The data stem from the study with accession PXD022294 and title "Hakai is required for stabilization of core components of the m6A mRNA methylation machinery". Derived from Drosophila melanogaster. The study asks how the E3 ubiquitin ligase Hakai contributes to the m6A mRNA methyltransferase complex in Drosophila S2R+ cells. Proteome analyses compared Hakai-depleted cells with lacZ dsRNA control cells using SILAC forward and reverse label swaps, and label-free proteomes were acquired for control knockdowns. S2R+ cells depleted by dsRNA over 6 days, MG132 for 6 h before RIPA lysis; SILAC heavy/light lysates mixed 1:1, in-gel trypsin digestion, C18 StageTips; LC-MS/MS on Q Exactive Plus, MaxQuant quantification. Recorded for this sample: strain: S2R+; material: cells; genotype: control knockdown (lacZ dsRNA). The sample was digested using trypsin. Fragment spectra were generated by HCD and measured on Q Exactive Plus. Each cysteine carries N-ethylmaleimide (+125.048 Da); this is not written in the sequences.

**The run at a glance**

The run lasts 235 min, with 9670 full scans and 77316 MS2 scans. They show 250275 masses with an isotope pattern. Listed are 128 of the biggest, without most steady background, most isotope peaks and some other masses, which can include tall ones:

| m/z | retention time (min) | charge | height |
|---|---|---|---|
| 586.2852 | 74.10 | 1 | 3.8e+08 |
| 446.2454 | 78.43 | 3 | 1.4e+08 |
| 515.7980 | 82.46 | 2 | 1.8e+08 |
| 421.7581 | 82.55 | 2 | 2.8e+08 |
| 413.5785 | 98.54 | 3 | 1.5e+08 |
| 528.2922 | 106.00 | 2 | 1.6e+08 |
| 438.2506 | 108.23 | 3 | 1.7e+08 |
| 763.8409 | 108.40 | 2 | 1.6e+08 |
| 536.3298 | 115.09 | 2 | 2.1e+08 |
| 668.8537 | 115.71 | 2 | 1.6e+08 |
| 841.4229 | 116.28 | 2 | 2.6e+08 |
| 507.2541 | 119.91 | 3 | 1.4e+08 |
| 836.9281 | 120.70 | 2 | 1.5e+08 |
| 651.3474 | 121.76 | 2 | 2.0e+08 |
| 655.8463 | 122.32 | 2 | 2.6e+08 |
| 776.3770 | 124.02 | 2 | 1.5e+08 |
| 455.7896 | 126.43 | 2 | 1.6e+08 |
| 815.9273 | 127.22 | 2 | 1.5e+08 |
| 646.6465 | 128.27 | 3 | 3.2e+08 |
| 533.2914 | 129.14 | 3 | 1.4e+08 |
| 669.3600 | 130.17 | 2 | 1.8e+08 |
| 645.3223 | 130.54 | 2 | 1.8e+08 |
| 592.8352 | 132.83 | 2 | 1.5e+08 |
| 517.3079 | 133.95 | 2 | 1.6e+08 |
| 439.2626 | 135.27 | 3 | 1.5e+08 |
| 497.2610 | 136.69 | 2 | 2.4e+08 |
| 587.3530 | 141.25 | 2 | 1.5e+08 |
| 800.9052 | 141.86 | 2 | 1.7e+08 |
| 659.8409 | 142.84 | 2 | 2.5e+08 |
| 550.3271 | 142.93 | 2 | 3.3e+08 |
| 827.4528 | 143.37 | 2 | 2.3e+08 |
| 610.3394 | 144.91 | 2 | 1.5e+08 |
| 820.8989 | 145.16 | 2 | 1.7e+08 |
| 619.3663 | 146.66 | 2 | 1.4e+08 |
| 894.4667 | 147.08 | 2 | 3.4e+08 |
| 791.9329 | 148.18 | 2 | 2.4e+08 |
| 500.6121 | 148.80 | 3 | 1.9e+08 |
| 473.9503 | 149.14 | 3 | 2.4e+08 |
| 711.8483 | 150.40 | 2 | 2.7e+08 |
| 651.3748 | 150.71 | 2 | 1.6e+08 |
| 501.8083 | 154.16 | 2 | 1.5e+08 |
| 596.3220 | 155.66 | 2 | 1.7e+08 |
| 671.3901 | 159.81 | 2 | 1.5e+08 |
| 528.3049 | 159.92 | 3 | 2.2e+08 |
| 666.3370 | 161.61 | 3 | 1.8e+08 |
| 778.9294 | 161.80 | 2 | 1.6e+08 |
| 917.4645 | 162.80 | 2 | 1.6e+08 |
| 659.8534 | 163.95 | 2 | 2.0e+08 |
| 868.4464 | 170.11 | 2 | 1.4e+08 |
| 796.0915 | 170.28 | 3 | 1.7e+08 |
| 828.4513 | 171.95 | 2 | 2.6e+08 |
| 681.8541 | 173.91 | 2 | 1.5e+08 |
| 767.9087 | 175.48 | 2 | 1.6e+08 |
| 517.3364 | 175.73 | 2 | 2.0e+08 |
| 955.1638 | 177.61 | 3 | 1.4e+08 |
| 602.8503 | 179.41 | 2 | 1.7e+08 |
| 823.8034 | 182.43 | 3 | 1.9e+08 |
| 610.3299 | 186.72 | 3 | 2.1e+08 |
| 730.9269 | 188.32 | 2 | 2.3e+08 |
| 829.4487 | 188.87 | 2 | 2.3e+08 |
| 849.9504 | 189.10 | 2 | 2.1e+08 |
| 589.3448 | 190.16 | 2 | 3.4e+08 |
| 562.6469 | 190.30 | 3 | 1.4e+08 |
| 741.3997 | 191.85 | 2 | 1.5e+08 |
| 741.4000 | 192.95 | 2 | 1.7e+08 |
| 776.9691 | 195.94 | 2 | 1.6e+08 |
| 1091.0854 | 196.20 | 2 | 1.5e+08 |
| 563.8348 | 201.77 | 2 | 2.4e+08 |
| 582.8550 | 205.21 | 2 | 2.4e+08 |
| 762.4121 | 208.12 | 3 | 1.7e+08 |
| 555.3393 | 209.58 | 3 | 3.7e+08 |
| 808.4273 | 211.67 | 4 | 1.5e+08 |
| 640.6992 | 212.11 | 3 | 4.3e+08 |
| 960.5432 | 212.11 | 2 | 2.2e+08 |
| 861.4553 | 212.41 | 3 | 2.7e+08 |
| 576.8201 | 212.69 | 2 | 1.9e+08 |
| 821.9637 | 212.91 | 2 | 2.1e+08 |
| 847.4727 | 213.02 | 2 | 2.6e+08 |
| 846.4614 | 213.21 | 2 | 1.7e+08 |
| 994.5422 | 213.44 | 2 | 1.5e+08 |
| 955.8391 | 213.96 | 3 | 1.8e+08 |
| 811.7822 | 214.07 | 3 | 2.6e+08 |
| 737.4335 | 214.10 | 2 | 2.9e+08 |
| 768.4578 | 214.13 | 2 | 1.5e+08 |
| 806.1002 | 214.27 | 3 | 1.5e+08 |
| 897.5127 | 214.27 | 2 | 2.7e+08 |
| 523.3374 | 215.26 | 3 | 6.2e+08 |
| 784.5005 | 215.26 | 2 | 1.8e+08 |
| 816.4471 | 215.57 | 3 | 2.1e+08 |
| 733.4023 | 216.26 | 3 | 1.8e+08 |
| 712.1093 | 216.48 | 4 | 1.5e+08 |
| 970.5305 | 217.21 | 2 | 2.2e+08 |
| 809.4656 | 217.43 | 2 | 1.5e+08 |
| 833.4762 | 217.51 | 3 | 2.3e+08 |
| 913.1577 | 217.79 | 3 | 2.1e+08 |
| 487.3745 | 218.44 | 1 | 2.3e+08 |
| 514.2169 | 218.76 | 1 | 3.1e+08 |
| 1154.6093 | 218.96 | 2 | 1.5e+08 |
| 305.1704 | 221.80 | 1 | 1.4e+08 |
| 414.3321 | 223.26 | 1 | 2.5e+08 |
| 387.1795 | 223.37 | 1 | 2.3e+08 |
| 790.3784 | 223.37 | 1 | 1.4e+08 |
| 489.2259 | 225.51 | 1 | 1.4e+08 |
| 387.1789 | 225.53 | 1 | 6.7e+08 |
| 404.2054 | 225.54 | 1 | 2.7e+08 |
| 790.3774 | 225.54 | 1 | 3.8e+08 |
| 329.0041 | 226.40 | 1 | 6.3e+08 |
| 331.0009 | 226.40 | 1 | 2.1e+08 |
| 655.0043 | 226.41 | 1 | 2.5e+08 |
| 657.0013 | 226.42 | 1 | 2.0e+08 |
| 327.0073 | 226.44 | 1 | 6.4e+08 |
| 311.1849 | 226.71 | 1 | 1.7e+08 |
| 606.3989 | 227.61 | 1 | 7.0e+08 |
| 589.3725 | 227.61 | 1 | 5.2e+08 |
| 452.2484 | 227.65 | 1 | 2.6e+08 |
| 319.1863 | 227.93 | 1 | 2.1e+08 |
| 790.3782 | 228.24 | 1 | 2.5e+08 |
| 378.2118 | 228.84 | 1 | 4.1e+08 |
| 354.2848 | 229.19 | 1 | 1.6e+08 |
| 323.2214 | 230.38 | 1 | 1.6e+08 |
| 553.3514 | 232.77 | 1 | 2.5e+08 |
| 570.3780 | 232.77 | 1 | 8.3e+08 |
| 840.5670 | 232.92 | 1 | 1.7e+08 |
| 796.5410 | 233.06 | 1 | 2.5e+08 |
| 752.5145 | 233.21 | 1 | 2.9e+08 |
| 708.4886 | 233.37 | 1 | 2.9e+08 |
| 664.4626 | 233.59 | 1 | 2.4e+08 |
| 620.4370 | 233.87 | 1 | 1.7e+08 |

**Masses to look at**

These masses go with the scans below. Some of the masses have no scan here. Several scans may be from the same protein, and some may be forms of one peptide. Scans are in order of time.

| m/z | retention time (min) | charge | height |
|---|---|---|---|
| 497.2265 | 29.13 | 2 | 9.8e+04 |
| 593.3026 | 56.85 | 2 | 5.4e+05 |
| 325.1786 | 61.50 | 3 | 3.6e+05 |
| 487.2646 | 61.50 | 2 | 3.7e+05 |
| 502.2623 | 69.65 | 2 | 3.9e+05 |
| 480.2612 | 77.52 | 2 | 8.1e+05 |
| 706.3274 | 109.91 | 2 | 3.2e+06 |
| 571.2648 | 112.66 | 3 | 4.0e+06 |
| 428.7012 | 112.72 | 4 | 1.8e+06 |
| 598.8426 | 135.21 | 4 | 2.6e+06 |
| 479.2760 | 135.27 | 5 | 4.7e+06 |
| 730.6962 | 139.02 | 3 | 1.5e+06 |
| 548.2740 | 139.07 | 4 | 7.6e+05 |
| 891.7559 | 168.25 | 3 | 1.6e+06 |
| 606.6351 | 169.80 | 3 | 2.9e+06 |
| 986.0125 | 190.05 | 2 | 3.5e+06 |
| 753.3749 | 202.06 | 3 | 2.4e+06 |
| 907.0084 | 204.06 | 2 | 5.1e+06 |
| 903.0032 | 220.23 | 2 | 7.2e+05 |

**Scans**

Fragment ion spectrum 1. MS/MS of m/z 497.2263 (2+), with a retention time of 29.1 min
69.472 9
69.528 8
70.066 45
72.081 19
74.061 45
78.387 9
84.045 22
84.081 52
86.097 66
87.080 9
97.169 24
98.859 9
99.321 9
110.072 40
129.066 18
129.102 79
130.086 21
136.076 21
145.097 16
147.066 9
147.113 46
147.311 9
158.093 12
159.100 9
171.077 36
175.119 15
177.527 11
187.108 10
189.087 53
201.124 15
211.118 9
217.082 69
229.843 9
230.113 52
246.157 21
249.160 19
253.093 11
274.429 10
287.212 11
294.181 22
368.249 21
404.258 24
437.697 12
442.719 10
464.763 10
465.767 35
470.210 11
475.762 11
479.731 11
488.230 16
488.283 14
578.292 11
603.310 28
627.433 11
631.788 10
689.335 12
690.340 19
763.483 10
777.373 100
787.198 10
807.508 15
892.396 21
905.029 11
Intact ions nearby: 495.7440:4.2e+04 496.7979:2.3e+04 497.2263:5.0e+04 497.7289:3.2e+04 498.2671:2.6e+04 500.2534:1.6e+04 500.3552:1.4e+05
Candidate peptides:
1) TDSSDLEAR [0.99]
Source protein: Serine/threonine-protein kinase mTor (mTor, Q9VK45)
Peaks accounted for: 175.119 [y1], 246.157 [y2], 488.283 [y4], 603.310 [y5], 690.340 [y6], 777.373 [y7], 892.396 [y8], 217.082 [b2], 158.093 [y1-NH3], 437.697 [y8-H2O++], 74.061 [a1], 189.087 [a2], 84.045 [immonium E-H2O], 86.097 [immonium L/I]

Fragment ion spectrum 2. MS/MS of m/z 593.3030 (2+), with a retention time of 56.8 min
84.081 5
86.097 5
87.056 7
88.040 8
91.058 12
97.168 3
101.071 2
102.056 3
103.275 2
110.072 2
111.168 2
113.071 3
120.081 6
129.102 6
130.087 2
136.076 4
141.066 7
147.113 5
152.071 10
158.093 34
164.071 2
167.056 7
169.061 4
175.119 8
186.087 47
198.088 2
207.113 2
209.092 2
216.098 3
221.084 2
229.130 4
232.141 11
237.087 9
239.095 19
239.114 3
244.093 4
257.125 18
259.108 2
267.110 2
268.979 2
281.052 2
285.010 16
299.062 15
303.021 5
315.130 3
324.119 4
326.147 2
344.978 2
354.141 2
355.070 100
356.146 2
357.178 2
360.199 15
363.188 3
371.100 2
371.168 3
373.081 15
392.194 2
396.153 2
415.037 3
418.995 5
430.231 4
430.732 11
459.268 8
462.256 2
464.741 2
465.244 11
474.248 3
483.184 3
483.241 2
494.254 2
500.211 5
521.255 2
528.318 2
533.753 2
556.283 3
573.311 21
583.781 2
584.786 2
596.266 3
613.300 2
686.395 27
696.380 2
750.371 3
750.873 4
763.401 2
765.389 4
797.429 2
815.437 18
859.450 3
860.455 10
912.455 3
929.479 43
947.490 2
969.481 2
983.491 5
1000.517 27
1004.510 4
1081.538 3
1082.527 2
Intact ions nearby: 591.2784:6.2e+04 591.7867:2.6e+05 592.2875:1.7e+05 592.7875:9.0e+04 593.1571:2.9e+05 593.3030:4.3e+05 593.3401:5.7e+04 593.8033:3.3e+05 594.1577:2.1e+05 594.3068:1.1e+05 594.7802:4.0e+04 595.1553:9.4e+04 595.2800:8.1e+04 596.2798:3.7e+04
Candidate peptides:
1) NAANELNVQGR [0.99]
Source protein: Serine/threonine-protein kinase mTor (mTor, Q9VK45)
Peaks accounted for: 175.119 [y1], 232.141 [y2], 360.199 [y3], 459.268 [y4], 573.311 [y5], 686.395 [y6], 815.437 [y7], 929.479 [y8], 465.244 [y8++], 1000.517 [y9], 186.087 [b2], 257.125 [b3], 371.168 [b4], 500.211 [b5], 613.300 [b6], 556.283 [y5-NH3], 797.429 [y7-H2O], 912.455 [y8-NH3], 983.491 [y9-NH3], 169.061 [b2-NH3], 239.114 [b3-H2O], 354.141 [b4-NH3], 483.184 [b5-NH3], 596.266 [b6-NH3], 87.056 [a1], 158.093 [a2], 229.130 [a3], 584.786 [p-NH3++], 216.098 [NE-CO internal], 244.093 [NE internal], 315.130 [ANE internal], 357.178 [NEL internal], 86.097 [immonium L/I], 101.071 [immonium Q], 102.056 [immonium E]

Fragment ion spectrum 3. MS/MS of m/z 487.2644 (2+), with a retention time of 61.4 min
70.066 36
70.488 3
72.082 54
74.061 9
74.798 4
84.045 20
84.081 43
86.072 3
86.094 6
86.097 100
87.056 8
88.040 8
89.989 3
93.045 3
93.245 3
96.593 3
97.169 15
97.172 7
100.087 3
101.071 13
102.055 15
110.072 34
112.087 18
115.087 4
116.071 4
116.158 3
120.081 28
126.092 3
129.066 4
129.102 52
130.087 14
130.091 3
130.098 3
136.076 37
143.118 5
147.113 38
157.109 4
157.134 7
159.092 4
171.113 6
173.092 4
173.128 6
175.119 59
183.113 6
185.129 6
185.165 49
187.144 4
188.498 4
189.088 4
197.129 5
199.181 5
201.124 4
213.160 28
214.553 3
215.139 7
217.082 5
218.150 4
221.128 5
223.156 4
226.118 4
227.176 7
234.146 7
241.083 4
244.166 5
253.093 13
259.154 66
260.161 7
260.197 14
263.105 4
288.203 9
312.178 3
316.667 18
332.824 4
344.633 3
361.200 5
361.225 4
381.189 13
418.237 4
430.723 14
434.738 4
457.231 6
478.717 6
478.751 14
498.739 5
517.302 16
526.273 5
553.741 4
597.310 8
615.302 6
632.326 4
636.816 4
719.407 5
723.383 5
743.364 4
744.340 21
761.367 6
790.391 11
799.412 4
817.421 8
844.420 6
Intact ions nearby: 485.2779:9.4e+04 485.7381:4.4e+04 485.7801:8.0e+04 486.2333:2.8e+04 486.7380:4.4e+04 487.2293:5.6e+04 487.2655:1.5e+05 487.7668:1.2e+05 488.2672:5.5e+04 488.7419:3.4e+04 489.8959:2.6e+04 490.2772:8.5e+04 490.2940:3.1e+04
Candidate peptides:
1) LVEDWRR [0.95]
Source protein: Serine/threonine-protein kinase mTor (mTor, Q9VK45)
Peaks accounted for: 175.119 [y1], 517.302 [y3], 632.326 [y4], 316.667 [y4++], 761.367 [y5], 381.189 [y5++], 430.723 [y6++], 213.160 [b2], 457.231 [b4], 799.412 [b6], 157.109 [y1-H2O], 615.302 [y4-NH3], 743.364 [y5-H2O], 744.340 [y5-NH3], 185.165 [a2], 478.751 [p-NH3++], 72.082 [immonium V], 84.045 [immonium E-H2O], 86.097 [immonium L/I], 88.040 [immonium D], 102.055 [immonium E], 112.087 [immonium R-NH3], 159.092 [immonium W]

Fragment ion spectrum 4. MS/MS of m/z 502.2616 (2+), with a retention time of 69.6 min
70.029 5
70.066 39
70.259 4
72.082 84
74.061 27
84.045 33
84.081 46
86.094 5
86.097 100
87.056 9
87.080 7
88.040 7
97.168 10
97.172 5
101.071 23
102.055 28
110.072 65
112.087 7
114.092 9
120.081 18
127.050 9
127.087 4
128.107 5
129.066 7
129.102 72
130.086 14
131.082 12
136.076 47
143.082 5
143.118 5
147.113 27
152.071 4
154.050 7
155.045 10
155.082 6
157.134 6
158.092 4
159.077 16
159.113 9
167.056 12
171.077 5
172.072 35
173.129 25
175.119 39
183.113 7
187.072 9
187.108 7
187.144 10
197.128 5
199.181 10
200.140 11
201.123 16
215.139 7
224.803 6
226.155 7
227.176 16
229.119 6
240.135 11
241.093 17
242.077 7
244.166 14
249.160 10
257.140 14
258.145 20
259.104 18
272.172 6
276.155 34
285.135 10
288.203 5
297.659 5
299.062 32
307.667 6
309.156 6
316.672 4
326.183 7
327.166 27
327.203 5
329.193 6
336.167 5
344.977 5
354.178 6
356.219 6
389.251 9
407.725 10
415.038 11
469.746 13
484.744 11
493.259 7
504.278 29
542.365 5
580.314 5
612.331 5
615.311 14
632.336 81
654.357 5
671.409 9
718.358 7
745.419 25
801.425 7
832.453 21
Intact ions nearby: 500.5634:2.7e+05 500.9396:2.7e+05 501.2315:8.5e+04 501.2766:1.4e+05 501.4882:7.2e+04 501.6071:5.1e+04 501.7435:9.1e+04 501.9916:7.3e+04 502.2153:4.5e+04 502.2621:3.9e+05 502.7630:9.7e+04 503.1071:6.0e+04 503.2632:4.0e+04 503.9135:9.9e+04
Candidate peptides:
1) GNSLQDTLR [0.99]
Source protein: Serine/threonine-protein kinase mTor (mTor, Q9VK45)
Peaks accounted for: 175.119 [y1], 288.203 [y2], 389.251 [y3], 504.278 [y4], 632.336 [y5], 316.672 [y5++], 745.419 [y6], 832.453 [y7], 172.072 [b2], 259.104 [b3], 158.092 [y1-NH3], 615.311 [y5-NH3], 307.667 [y5-H2O++], 407.725 [y7-H2O++], 155.045 [b2-NH3], 241.093 [b3-H2O], 242.077 [b3-NH3], 354.178 [b4-H2O], 493.259 [p-H2O++], 74.061 [immonium T], 84.045 [immonium Q-NH3], 86.097 [immonium L/I], 87.056 [immonium N], 88.040 [immonium D], 101.071 [immonium Q], 112.087 [immonium R-NH3]

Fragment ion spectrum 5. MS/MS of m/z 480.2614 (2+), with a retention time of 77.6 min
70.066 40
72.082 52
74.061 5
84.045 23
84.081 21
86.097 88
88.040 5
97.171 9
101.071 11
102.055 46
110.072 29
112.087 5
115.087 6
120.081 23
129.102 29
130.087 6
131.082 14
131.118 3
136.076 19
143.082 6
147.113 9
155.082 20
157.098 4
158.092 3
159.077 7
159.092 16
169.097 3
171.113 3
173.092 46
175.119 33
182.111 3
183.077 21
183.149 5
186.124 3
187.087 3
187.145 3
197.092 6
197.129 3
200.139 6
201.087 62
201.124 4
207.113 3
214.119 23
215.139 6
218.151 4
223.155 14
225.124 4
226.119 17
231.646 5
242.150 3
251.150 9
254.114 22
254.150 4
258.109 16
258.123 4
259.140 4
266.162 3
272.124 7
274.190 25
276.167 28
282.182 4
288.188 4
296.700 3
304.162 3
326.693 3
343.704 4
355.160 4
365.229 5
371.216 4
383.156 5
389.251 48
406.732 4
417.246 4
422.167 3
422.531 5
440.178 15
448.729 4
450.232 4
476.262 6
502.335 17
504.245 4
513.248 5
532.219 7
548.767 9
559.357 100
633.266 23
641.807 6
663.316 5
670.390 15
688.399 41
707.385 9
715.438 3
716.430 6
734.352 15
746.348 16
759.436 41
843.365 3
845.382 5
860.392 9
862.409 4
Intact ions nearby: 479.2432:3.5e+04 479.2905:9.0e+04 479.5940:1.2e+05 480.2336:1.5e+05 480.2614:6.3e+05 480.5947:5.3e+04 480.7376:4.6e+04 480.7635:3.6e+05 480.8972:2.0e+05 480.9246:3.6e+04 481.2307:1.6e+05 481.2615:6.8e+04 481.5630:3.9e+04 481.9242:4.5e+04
Candidate peptides:
1) EAAEGLLTR [0.99]
Source protein: Serine/threonine-protein kinase mTor (mTor, Q9VK45)
Peaks accounted for: 175.119 [y1], 276.167 [y2], 389.251 [y3], 502.335 [y4], 559.357 [y5], 688.399 [y6], 759.436 [y7], 201.087 [b2], 272.124 [b3], 158.092 [y1-NH3], 259.140 [y2-NH3], 670.390 [y6-H2O], 371.216 [y7-H2O++], 406.732 [y8-H2O++], 183.077 [b2-H2O], 254.114 [b3-H2O], 383.156 [b4-H2O], 440.178 [b5-H2O], 102.055 [a1], 173.092 [a2], 115.087 [AA-CO internal], 143.082 [AA internal], 171.113 [GL internal], 187.145 [LT-CO internal], 197.129 [LT-H2O internal], 215.139 [LT internal], 258.109 [AEG internal], 74.061 [immonium T], 84.045 [immonium E-H2O], 86.097 [immonium L/I], 112.087 [immonium R-NH3]

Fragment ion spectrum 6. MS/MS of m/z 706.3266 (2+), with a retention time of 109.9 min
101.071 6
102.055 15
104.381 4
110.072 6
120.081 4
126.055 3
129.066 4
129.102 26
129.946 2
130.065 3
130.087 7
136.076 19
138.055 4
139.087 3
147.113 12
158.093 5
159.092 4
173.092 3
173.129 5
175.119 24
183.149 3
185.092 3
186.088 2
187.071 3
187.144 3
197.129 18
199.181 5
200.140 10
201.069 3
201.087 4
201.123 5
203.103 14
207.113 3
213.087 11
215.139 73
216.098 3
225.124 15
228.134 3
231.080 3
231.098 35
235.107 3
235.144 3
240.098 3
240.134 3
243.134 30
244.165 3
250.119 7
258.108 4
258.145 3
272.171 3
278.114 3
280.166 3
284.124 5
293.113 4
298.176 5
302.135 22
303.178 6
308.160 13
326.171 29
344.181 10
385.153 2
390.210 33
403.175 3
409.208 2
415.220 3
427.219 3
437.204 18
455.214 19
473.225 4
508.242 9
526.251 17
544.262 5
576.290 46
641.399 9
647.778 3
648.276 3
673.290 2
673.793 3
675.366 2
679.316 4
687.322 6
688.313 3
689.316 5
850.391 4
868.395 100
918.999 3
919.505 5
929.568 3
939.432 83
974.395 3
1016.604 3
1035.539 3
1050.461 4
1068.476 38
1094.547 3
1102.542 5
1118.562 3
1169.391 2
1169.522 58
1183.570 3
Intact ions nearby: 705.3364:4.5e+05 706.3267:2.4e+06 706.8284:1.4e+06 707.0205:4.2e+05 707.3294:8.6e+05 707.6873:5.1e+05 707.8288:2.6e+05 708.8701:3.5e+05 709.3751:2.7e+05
Candidate peptides:
1) ELTEAYEWSQR [0.99]
Source protein: Serine/threonine-protein kinase mTor (mTor, Q9VK45)
Peaks accounted for: 175.119 [y1], 303.178 [y2], 390.210 [y3], 576.290 [y4], 868.395 [y6], 939.432 [y7], 1068.476 [y8], 1169.522 [y9], 243.134 [b2], 344.181 [b3], 473.225 [b4], 544.262 [b5], 158.093 [y1-NH3], 687.322 [y5-H2O], 850.391 [y6-H2O], 1050.461 [y8-H2O], 225.124 [b2-H2O], 326.171 [b3-H2O], 455.214 [b4-H2O], 526.251 [b5-H2O], 689.316 [b6-H2O], 102.055 [a1], 215.139 [a2], 173.092 [EA-CO internal], 201.087 [EA internal], 203.103 [TE-CO internal], 207.113 [AY-CO internal], 213.087 [TE-H2O internal], 216.098 [SQ internal], 231.098 [TE internal], 235.107 [AY internal], 284.124 [TEA-H2O internal], 293.113 [YE internal], 302.135 [TEA internal], 415.220 [LTEA internal], 101.071 [immonium Q], 136.076 [immonium Y], 159.092 [immonium W]

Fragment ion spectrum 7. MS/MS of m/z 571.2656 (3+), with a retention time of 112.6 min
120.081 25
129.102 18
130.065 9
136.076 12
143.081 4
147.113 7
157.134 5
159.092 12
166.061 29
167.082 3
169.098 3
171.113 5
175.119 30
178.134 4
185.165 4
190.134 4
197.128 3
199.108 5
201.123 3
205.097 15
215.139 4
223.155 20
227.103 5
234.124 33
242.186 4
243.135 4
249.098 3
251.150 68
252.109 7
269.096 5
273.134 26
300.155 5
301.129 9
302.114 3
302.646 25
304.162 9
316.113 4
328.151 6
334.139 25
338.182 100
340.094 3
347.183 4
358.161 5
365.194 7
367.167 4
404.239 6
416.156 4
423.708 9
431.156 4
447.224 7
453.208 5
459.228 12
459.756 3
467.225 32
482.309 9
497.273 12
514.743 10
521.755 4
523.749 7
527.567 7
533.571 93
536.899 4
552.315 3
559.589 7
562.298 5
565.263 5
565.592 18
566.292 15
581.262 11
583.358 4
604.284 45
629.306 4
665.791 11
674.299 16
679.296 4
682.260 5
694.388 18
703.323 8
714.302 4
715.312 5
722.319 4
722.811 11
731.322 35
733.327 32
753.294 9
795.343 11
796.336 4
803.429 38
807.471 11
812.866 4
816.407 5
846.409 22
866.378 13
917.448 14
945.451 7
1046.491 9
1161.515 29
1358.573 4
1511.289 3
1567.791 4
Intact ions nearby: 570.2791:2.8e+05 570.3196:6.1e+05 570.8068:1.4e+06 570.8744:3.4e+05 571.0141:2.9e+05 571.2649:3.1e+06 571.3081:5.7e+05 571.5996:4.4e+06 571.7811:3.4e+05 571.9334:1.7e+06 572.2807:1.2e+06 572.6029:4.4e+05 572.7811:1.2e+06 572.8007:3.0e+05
Candidate peptides:
1) LHNWDEALEHYER [0.99]
Source protein: Serine/threonine-protein kinase mTor (mTor, Q9VK45)
Peaks accounted for: 175.119 [y1], 304.162 [y2], 467.225 [y3], 604.284 [y4], 302.646 [y4++], 733.327 [y5], 367.167 [y5++], 846.409 [y6], 423.708 [y6++], 917.448 [y7], 459.228 [y7++], 1046.491 [y8], 523.749 [y8++], 1161.515 [y9], 581.262 [y9++], 674.299 [y10++], 731.322 [y11++], 533.571 [y12+++], 251.150 [b2], 365.194 [b3], 795.343 [b6], 866.378 [b7], 715.312 [y5-H2O], 358.161 [y5-H2O++], 514.743 [y8-H2O++], 665.791 [y10-NH3++], 722.319 [y11-H2O++], 722.811 [y11-NH3++], 347.183 [b3-H2O], 223.155 [a2], 565.263 [p-H2O+++], 565.592 [p-NH3+++], 215.139 [LE-CO internal], 243.135 [LE internal], 252.109 [HN internal], 273.134 [NW-CO internal], 301.129 [NW internal], 302.114 [WD internal], 316.113 [DEA internal], 416.156 [NWD internal], 431.156 [WDE internal], 136.076 [immonium Y], 159.092 [immonium W]

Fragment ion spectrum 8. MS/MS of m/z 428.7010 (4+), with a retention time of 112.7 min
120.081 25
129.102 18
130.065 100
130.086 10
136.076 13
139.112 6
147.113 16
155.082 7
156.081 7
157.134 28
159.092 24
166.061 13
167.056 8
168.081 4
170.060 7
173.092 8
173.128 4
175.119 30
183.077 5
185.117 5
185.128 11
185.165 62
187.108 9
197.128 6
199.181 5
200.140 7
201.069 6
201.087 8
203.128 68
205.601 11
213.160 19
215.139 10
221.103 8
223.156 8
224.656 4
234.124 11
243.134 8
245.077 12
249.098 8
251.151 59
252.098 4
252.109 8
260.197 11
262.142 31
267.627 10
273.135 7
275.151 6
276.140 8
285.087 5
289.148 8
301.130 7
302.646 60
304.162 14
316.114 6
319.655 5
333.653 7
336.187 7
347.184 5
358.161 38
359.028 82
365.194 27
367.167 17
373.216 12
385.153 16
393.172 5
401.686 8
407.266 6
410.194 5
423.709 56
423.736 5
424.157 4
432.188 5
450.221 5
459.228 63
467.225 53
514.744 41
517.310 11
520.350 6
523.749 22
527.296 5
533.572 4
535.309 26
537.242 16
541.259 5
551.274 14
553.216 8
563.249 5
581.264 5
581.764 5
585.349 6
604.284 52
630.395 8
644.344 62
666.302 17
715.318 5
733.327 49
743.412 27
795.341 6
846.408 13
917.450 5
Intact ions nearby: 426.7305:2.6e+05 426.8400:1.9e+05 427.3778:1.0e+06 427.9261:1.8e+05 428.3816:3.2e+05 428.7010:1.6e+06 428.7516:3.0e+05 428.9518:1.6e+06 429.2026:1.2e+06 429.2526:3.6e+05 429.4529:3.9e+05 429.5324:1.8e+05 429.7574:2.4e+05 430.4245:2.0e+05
Same neutral mass as scan 7, in a different charge state and at about the same time. Shared peaks include scan 7's y5++, y6, y6++, y7, y7++, y8++, y9++ and y12+++.
Candidate peptides:
1) LHNWDEALEHYER [0.99]
Source protein: Serine/threonine-protein kinase mTor (mTor, Q9VK45)
Peaks accounted for: 175.119 [y1], 304.162 [y2], 467.225 [y3], 604.284 [y4], 302.646 [y4++], 733.327 [y5], 367.167 [y5++], 846.408 [y6], 423.709 [y6++], 917.450 [y7], 459.228 [y7++], 523.749 [y8++], 581.264 [y9++], 533.572 [y12+++], 251.151 [b2], 365.194 [b3], 551.274 [b4], 276.140 [b4++], 666.302 [b5], 333.653 [b5++], 795.341 [b6], 715.318 [y5-H2O], 358.161 [y5-H2O++], 450.221 [y7-H2O++], 514.744 [y8-H2O++], 347.184 [b3-H2O], 267.627 [b4-NH3++], 223.156 [a2], 157.134 [AL-CO internal], 173.092 [EA-CO internal], 183.077 [EA-H2O internal], 185.128 [AL internal], 201.087 [EA internal], 215.139 [LE-CO internal], 243.134 [LE internal], 245.077 [DE internal], 252.109 [HN internal], 273.135 [NW-CO internal], 301.130 [NW internal], 316.114 [DEA internal], 553.216 [HNWD internal], 136.076 [immonium Y], 159.092 [immonium W], 581.764 [y9++ iso1]

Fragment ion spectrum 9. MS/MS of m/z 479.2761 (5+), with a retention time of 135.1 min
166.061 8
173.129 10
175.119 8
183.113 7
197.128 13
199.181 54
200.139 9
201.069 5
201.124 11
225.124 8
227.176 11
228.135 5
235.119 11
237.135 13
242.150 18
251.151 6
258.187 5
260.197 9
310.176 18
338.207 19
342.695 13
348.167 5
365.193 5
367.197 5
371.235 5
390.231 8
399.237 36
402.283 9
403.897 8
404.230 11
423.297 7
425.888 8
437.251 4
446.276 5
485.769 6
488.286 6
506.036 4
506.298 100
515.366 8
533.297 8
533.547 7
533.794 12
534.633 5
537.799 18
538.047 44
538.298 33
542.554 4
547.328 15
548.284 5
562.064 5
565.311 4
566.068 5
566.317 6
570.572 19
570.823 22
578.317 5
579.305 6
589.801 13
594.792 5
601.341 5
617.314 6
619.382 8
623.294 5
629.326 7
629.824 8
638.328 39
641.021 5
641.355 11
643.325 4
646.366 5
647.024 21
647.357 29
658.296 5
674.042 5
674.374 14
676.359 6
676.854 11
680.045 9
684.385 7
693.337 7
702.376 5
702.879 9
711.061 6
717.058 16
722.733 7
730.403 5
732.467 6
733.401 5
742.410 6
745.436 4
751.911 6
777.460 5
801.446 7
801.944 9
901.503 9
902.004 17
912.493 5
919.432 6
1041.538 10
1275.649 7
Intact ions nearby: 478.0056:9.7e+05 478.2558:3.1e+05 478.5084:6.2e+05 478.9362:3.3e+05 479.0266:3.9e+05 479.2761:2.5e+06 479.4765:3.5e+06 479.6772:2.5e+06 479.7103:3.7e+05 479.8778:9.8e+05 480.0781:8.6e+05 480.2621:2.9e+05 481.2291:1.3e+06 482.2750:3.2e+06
Candidate peptides:
1) IIQVHSLVVKPHEDIHTWLK [0.99]
Source protein: Serine/threonine-protein kinase mTor (mTor, Q9VK45)
Peaks accounted for: 260.197 [y2], 446.276 [y3], 547.328 [y4], 684.385 [y5], 342.695 [y5++], 399.237 [y6++], 912.493 [y7], 1041.538 [y8], 589.801 [y9++], 1275.649 [y10], 638.328 [y10++], 425.888 [y10+++], 702.376 [y11++], 751.911 [y12++], 801.446 [y13++], 534.633 [y13+++], 901.503 [y15++], 601.341 [y15+++], 647.024 [y16+++], 680.045 [y17+++], 722.733 [y18+++], 227.176 [b2], 390.231 [y6-H2O++], 629.326 [y10-H2O++], 338.207 [b3-NH3], 199.181 [a2], 365.193 [QVH internal], 437.251 [VHSL internal], 629.824 [y10-H2O++ iso1], 647.357 [y16+++ iso1], 702.879 [y11++ iso1], 801.944 [y13++ iso1], 902.004 [y15++ iso1]

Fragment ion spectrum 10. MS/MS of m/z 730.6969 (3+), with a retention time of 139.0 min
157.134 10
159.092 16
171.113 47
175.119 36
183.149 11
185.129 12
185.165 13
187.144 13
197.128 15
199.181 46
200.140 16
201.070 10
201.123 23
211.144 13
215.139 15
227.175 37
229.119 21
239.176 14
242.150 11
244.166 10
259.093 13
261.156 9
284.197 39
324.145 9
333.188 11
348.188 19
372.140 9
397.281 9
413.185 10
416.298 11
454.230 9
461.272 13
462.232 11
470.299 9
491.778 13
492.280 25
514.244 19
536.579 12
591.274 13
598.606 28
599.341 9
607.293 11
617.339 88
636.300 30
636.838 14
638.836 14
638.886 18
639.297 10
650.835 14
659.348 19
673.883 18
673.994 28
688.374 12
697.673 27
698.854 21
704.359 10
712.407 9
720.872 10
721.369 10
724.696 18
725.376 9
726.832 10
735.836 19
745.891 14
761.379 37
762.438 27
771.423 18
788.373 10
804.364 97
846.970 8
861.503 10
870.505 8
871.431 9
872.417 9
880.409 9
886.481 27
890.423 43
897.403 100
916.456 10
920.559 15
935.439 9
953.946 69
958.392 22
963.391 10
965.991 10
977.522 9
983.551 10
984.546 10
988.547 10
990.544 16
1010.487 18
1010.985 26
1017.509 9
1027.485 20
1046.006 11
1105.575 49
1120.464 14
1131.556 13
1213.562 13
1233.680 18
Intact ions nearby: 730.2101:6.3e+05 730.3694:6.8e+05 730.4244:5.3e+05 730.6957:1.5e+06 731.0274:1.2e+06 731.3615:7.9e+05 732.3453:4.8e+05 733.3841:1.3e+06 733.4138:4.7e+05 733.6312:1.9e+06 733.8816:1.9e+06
Candidate peptides:
1) VAILWHEQWHEGLEEASR [0.99]
Source protein: Serine/threonine-protein kinase mTor (mTor, Q9VK45)
Peaks accounted for: 175.119 [y1], 333.188 [y3], 462.232 [y4], 591.274 [y5], 704.359 [y6], 761.379 [y7], 890.423 [y8], 1027.485 [y9], 514.244 [y9++], 1213.562 [y10], 735.836 [y12++], 804.364 [y13++], 897.403 [y14++], 953.946 [y15++], 636.300 [y15+++], 1010.487 [y16++], 673.994 [y16+++], 1046.006 [y17++], 697.673 [y17+++], 171.113 [b2], 284.197 [b3], 397.281 [b4], 977.522 [b8], 650.835 [b10++], 872.417 [y8-H2O], 726.832 [y12-H2O++], 724.696 [p-H2O+++], 159.092 [immonium W], 1010.985 [y16++ iso1]
Another precursor seems to contribute: LLKDEVSTLLSNK, charge 2, m/z 730.42; its peaks: 227.175 [b2], 261.156 [y2], 348.188 [y3], 461.272 [y4], 470.299 [b4], 599.341 [b5], 762.438 [y7], 861.503 [y8], 990.544 [y9], 1105.575 [y10]

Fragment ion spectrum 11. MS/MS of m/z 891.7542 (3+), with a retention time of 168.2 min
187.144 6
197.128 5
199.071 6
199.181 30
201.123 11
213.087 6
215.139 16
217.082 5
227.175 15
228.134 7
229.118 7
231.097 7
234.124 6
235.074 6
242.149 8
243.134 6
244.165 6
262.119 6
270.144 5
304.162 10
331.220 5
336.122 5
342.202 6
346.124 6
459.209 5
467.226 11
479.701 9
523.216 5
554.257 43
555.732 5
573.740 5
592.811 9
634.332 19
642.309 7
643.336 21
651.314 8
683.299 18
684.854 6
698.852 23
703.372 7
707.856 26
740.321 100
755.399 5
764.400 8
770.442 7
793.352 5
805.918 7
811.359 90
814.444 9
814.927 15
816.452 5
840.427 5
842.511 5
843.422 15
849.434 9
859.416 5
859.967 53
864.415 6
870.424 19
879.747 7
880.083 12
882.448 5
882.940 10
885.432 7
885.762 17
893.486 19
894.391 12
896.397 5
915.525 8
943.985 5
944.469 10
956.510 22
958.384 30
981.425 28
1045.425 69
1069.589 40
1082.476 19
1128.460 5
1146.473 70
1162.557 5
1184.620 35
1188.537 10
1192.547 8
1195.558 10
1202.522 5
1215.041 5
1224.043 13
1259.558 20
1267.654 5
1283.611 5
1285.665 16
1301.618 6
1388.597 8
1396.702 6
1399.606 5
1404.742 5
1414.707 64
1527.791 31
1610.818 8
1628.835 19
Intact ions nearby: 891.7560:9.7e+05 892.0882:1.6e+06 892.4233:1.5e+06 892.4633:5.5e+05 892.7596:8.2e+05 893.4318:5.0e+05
Candidate peptides:
1) LIDETRDLLDTELTSM[+15.9949]AGESYER [0.99]
Source protein: Serine/threonine-protein kinase mTor (mTor, Q9VK45)
Peaks accounted for: 304.162 [y2], 467.226 [y3], 554.257 [y4], 683.299 [y5], 740.321 [y6], 811.359 [y7], 479.701 [y8++], 1045.425 [y9], 523.216 [y9++], 1146.473 [y10], 573.740 [y10++], 1259.558 [y11], 1388.597 [y12], 1224.043 [y21++], 227.175 [b2], 342.202 [b3], 843.422 [b7], 956.510 [b8], 1069.589 [b9], 1184.620 [b10], 592.811 [b10++], 1285.665 [b11], 643.336 [b11++], 1414.707 [b12], 707.856 [b12++], 1527.791 [b13], 764.400 [b13++], 1628.835 [b14], 814.927 [b14++], 793.352 [y7-H2O], 894.391 [y8-CH4SO], 981.425 [y9-CH4SO], 1082.476 [y10-CH4SO], 1128.460 [y10-H2O], 1195.558 [y11-CH4SO], 1215.041 [y21-H2O++], 1267.654 [b11-H2O], 634.332 [b11-H2O++], 1396.702 [b12-H2O], 698.852 [b12-H2O++], 755.399 [b13-H2O++], 1610.818 [b14-H2O], 805.918 [b14-H2O++], 849.434 [b15-H2O++], 199.181 [a2], 870.424 [p-CH4SO+++], 885.762 [p-H2O+++], 187.144 [LT-CO internal], 197.128 [LT-H2O internal], 199.071 [DT-H2O internal], 201.123 [ID-CO internal], 213.087 [ET-H2O internal], 215.139 [LT internal], 217.082 [DT internal], 229.118 [ID internal], 231.097 [ET internal], 235.074 [SM[+15.9949] internal], 243.134 [EL internal], 336.122 [TSM[+15.9949] internal], 346.124 [DET internal], 459.209 [IDET internal]

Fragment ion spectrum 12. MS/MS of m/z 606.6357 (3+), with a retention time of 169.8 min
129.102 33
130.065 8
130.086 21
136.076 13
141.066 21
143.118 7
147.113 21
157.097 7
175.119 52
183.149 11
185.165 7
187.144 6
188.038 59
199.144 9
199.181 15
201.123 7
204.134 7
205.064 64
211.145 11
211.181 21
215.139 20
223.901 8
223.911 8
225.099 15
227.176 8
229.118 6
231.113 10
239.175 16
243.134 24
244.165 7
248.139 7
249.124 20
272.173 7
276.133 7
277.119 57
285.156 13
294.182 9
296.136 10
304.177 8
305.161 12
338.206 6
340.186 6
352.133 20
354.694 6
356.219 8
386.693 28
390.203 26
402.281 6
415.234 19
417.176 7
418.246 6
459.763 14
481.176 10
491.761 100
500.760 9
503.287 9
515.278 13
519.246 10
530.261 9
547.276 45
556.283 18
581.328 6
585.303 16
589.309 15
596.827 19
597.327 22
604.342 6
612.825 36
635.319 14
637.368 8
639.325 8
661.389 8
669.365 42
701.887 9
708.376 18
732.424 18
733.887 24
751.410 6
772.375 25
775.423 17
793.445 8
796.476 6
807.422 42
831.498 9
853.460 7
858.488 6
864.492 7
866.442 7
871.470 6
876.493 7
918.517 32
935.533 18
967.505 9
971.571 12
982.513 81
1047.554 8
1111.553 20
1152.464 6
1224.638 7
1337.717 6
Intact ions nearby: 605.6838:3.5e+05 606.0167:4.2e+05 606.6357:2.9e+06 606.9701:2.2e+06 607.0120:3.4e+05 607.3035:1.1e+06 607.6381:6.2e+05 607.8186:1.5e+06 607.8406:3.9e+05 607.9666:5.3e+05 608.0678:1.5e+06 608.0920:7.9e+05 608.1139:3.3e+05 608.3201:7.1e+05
Candidate peptides:
1) GM[+15.9949]FEILEPLHAM[+15.9949]LER [0.99]
Source protein: Serine/threonine-protein kinase mTor (mTor, Q9VK45)
Peaks accounted for: 175.119 [y1], 635.319 [y5], 772.375 [y6], 386.693 [y6++], 982.513 [y8], 491.761 [y8++], 1111.553 [y9], 556.283 [y9++], 1224.638 [y10], 612.825 [y10++], 1337.717 [y11], 669.365 [y11++], 733.887 [y12++], 807.422 [y13++], 205.064 [b2], 352.133 [b3], 481.176 [b4], 708.376 [y6-CH4SO], 354.694 [y6-CH4SO++], 918.517 [y8-CH4SO], 459.763 [y8-CH4SO++], 1047.554 [y9-CH4SO], 547.276 [y9-H2O++], 637.368 [y11-CH4SO++], 701.887 [y12-CH4SO++], 775.423 [y13-CH4SO++], 141.066 [b2-CH4SO], 417.176 [b4-CH4SO], 530.261 [b5-CH4SO], 585.303 [p-CH4SO+++], 338.206 [EIL-H2O internal], 340.186 [LEP internal], 356.219 [EIL internal], 390.203 [FEI internal], 503.287 [FEIL internal]

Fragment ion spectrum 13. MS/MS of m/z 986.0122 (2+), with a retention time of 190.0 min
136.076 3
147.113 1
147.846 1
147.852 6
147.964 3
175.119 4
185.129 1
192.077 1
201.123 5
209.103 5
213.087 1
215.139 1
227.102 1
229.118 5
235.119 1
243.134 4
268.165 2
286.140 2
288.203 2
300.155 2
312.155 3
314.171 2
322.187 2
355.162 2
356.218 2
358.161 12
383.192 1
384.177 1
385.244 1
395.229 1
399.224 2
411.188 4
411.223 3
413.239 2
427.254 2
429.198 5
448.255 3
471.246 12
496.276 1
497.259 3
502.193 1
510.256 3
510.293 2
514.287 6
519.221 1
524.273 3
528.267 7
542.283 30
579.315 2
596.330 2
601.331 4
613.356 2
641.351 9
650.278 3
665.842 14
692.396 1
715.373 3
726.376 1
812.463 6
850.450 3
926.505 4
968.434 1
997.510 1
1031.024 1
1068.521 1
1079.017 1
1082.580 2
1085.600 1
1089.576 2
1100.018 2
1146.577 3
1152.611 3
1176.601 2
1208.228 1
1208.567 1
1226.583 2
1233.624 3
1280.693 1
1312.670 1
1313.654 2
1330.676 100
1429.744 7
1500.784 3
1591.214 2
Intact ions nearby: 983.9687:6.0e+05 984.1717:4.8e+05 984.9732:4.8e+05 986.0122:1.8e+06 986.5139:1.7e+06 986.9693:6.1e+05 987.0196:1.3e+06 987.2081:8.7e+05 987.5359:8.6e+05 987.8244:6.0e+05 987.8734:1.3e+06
Candidate peptides:
1) DLELAVPGSYNPGQELIR [0.99]
Source protein: Serine/threonine-protein kinase mTor (mTor, Q9VK45)
Peaks accounted for: 175.119 [y1], 288.203 [y2], 812.463 [y7], 926.505 [y8], 1089.576 [y9], 1176.601 [y10], 1233.624 [y11], 1330.676 [y12], 665.842 [y12++], 1429.744 [y13], 715.373 [y13++], 1500.784 [y14], 229.118 [b2], 358.161 [b3], 471.246 [b4], 542.283 [b5], 641.351 [b6], 1312.670 [y12-H2O], 524.273 [b5-H2O], 201.123 [a2], 514.287 [a5], 613.356 [a6], 185.129 [LA internal], 215.139 [LE-CO internal], 243.134 [LE internal], 268.165 [AVP internal], 314.171 [ELA internal], 356.218 [LEL internal], 413.239 [ELAV internal], 427.254 [LELA internal], 519.221 [PGSYN internal], 136.076 [immonium Y]

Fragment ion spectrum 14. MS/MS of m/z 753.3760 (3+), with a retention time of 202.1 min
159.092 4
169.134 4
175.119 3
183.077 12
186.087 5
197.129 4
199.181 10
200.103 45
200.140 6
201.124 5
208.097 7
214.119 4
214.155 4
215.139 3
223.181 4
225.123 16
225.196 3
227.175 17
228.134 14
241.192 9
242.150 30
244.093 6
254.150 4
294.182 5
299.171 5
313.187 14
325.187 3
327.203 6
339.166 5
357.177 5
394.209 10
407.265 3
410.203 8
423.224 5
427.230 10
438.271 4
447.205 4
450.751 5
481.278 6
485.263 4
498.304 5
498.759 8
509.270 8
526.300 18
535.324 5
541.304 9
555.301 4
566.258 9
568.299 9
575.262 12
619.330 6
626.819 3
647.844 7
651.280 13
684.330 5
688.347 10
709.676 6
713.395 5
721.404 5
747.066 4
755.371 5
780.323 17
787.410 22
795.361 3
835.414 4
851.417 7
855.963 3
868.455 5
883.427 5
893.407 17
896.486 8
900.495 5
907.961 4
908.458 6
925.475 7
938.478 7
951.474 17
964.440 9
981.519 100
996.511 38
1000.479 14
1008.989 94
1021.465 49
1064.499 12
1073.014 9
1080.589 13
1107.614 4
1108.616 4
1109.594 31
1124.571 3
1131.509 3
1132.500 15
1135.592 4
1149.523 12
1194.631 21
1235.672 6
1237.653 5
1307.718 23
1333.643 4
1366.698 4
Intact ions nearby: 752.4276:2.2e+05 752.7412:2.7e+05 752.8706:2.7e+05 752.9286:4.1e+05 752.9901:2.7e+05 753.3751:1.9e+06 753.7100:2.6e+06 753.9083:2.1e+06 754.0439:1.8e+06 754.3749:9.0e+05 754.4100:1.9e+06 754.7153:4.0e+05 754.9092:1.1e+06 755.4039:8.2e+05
Candidate peptides:
1) LQDSIRPDAIQGALECFEK [0.99]
Source protein: Serine/threonine-protein kinase mTor (mTor, Q9VK45)
Peaks accounted for: 423.224 [y3], 651.280 [y4], 780.323 [y5], 893.407 [y6], 447.205 [y6++], 964.440 [y7], 1021.465 [y8], 1149.523 [y9], 575.262 [y9++], 1333.643 [y11], 851.417 [y14++], 907.961 [y15++], 951.474 [y16++], 1008.989 [y17++], 1073.014 [y18++], 242.150 [b2], 357.177 [b3], 713.395 [b6], 925.475 [b8], 996.511 [b9], 498.759 [b9++], 1109.594 [b10], 555.301 [b10++], 1237.653 [b11], 619.330 [b11++], 647.844 [b12++], 1131.509 [y9-H2O], 1132.500 [y9-NH3], 566.258 [y9-H2O++], 1000.479 [y17-NH3++], 1064.499 [y18-NH3++], 225.123 [b2-NH3], 339.166 [b3-H2O], 214.155 [a2], 186.087 [QG internal], 201.124 [SI internal], 244.093 [QD internal], 299.171 [IQG internal], 908.458 [y15++ iso1]
Another precursor seems to contribute: AQLNVPYWQIFK, charge 2, m/z 753.91; its peaks: 200.103 [b2], 294.182 [y2], 313.187 [b3], 407.265 [y3], 427.230 [b4], 526.300 [b5], 535.324 [y4], 721.404 [y5], 981.519 [y7], 1080.589 [y8], 1194.631 [y9], 1307.718 [y10]

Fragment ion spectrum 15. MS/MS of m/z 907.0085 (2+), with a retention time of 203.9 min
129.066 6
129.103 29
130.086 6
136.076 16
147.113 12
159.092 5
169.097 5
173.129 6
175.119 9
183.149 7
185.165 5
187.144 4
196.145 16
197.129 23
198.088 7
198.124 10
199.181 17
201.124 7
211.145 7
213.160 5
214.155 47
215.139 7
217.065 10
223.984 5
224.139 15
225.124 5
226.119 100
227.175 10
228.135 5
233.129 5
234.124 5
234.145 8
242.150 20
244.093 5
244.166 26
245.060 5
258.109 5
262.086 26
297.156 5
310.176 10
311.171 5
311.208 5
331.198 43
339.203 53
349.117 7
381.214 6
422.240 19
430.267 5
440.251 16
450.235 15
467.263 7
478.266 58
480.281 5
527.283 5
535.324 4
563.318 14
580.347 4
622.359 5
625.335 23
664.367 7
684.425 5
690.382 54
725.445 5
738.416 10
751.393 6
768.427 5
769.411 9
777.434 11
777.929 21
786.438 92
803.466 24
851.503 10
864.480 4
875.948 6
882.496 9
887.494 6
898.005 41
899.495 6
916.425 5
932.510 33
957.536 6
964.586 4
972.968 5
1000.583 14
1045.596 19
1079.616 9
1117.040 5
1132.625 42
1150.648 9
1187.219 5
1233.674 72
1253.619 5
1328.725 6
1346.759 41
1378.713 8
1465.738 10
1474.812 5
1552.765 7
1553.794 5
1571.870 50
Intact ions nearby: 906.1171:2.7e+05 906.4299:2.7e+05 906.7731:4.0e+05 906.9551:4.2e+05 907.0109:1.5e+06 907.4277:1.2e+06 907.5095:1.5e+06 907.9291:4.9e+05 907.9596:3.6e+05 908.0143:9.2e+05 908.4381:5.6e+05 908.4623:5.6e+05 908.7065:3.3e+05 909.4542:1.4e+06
Candidate peptides:
1) QLPQLTSLELPYVSPK [0.99]
Source protein: Serine/threonine-protein kinase mTor (mTor, Q9VK45)
Peaks accounted for: 147.113 [y1], 244.166 [y2], 331.198 [y3], 430.267 [y4], 690.382 [y6], 803.466 [y7], 932.510 [y8], 1045.596 [y9], 1132.625 [y10], 1233.674 [y11], 1346.759 [y12], 1474.812 [y13], 1571.870 [y14], 786.438 [y14++], 242.150 [b2], 339.203 [b3], 467.263 [b4], 580.347 [b5], 768.427 [b7], 129.103 [y1-H2O], 130.086 [y1-NH3], 777.434 [y14-H2O++], 777.929 [y14-NH3++], 224.139 [b2-H2O], 225.124 [b2-NH3], 450.235 [b4-NH3], 563.318 [b5-NH3], 664.367 [b6-NH3], 751.393 [b7-NH3], 864.480 [b8-NH3], 214.155 [a2], 311.208 [a3], 898.005 [p-H2O++], 173.129 [SL-CO internal], 183.149 [LP-CO internal], 187.144 [LT-CO internal], 197.129 [LT-H2O internal], 198.124 [PQ-CO internal], 201.124 [SL internal], 211.145 [LP internal], 215.139 [LT internal], 226.119 [PQ internal], 440.251 [PQLT internal], 527.283 [PQLTS internal], 136.076 [immonium Y]

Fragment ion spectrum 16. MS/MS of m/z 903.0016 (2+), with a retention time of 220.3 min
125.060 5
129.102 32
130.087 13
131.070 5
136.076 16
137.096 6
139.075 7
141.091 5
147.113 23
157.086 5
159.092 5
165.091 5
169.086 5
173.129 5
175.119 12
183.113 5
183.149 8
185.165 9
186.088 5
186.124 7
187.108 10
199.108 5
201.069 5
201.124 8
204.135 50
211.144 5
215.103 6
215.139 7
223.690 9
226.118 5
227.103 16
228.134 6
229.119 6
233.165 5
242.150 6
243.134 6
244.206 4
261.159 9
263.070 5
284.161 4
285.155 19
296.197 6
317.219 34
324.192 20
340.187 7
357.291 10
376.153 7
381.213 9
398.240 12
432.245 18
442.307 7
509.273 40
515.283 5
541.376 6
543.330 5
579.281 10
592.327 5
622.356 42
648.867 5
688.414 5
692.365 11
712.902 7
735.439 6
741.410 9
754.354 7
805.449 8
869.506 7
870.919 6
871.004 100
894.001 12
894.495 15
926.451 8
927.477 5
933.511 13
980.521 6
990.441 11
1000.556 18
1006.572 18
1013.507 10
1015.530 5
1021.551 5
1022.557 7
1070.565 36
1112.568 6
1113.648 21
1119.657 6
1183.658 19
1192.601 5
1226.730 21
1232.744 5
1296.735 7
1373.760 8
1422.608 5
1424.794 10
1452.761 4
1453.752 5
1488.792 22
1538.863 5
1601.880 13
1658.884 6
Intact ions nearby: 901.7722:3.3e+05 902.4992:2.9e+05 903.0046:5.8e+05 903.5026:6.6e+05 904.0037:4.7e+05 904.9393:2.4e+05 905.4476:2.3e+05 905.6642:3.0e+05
Candidate peptides:
1) [-17.0265]-QLVGQLIHQLLM[+15.9949]DIGK [0.99]
Source protein: Serine/threonine-protein kinase mTor (mTor, Q9VK45)
Peaks accounted for: 147.113 [y1], 204.135 [y2], 317.219 [y3], 432.245 [y4], 579.281 [y5], 692.365 [y6], 805.449 [y7], 933.511 [y8], 1070.565 [y9], 1183.658 [y10], 592.327 [y10++], 1296.735 [y11], 648.867 [y11++], 1424.794 [y12], 712.902 [y12++], 741.410 [y13++], 324.192 [b3], 381.213 [b4], 509.273 [b5], 622.356 [b6], 735.439 [b7], 1000.556 [b9], 1113.648 [b10], 1226.730 [b11], 1373.760 [b12], 1488.792 [b13], 1601.880 [b14], 1658.884 [b15], 129.102 [y1-H2O], 130.087 [y1-NH3], 186.124 [y2-H2O], 187.108 [y2-NH3], 515.283 [y5-CH4SO], 869.506 [y8-CH4SO], 1006.572 [y9-CH4SO], 1119.657 [y10-CH4SO], 1232.744 [y11-CH4SO], 296.197 [a3], 871.004 [p-CH4SO++], 894.001 [p-H2O++], 894.495 [p-NH3++], 186.088 [GQ internal], 201.124 [DI-CO internal], 229.119 [DI internal], 242.150 [QL internal], 263.070 [M[+15.9949]D internal], 285.155 [VGQ internal], 376.153 [LM[+15.9949]D internal], 398.240 [LVGQ internal]

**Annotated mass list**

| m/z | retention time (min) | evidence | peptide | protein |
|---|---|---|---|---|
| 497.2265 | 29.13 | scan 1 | TDSSDLEAR | mTor |
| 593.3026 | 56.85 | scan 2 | NAANELNVQGR | mTor |
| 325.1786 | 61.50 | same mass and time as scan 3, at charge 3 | LVEDWRR | mTor |
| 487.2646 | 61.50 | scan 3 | LVEDWRR | mTor |
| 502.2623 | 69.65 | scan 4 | GNSLQDTLR | mTor |
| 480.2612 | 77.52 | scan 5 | EAAEGLLTR | mTor |
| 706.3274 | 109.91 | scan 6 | ELTEAYEWSQR | mTor |
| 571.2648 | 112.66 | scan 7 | LHNWDEALEHYER | mTor |
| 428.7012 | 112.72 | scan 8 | LHNWDEALEHYER | mTor |
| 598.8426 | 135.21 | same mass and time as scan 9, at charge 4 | IIQVHSLVVKPHEDIHTWLK | mTor |
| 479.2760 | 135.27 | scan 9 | IIQVHSLVVKPHEDIHTWLK | mTor |
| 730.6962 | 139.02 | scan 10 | VAILWHEQWHEGLEEASR | mTor |
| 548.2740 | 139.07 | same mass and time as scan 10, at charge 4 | VAILWHEQWHEGLEEASR | mTor |
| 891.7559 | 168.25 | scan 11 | LIDETRDLLDTELTSM[+15.9949]AGESYER | mTor |
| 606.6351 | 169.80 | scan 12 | GM[+15.9949]FEILEPLHAM[+15.9949]LER | mTor |
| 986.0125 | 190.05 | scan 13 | DLELAVPGSYNPGQELIR | mTor |
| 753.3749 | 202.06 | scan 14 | LQDSIRPDAIQGALECFEK | mTor |
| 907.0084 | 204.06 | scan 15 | QLPQLTSLELPYVSPK | mTor |
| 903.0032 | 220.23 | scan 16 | [-17.0265]-QLVGQLIHQLLM[+15.9949]DIGK | mTor |

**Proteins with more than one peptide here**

- Scans 1, 2, 3, 4, 5, 6, 7, 8, 9, 10, 11, 12, 13, 14, 15 and 16: 15 peptides of Serine/threonine-protein kinase mTor (mTor, Q9VK45). These scans cover residues 1394-1402, 1405-1415, 1420-1432, 1436-1444, 1530-1552, 1596-1622, 1725-1743, 1818-1826, 1872-1887, 1940-1957, 1967-1981, 1998-2008, 2035-2050 and 2056-2073 of its 2470 residues.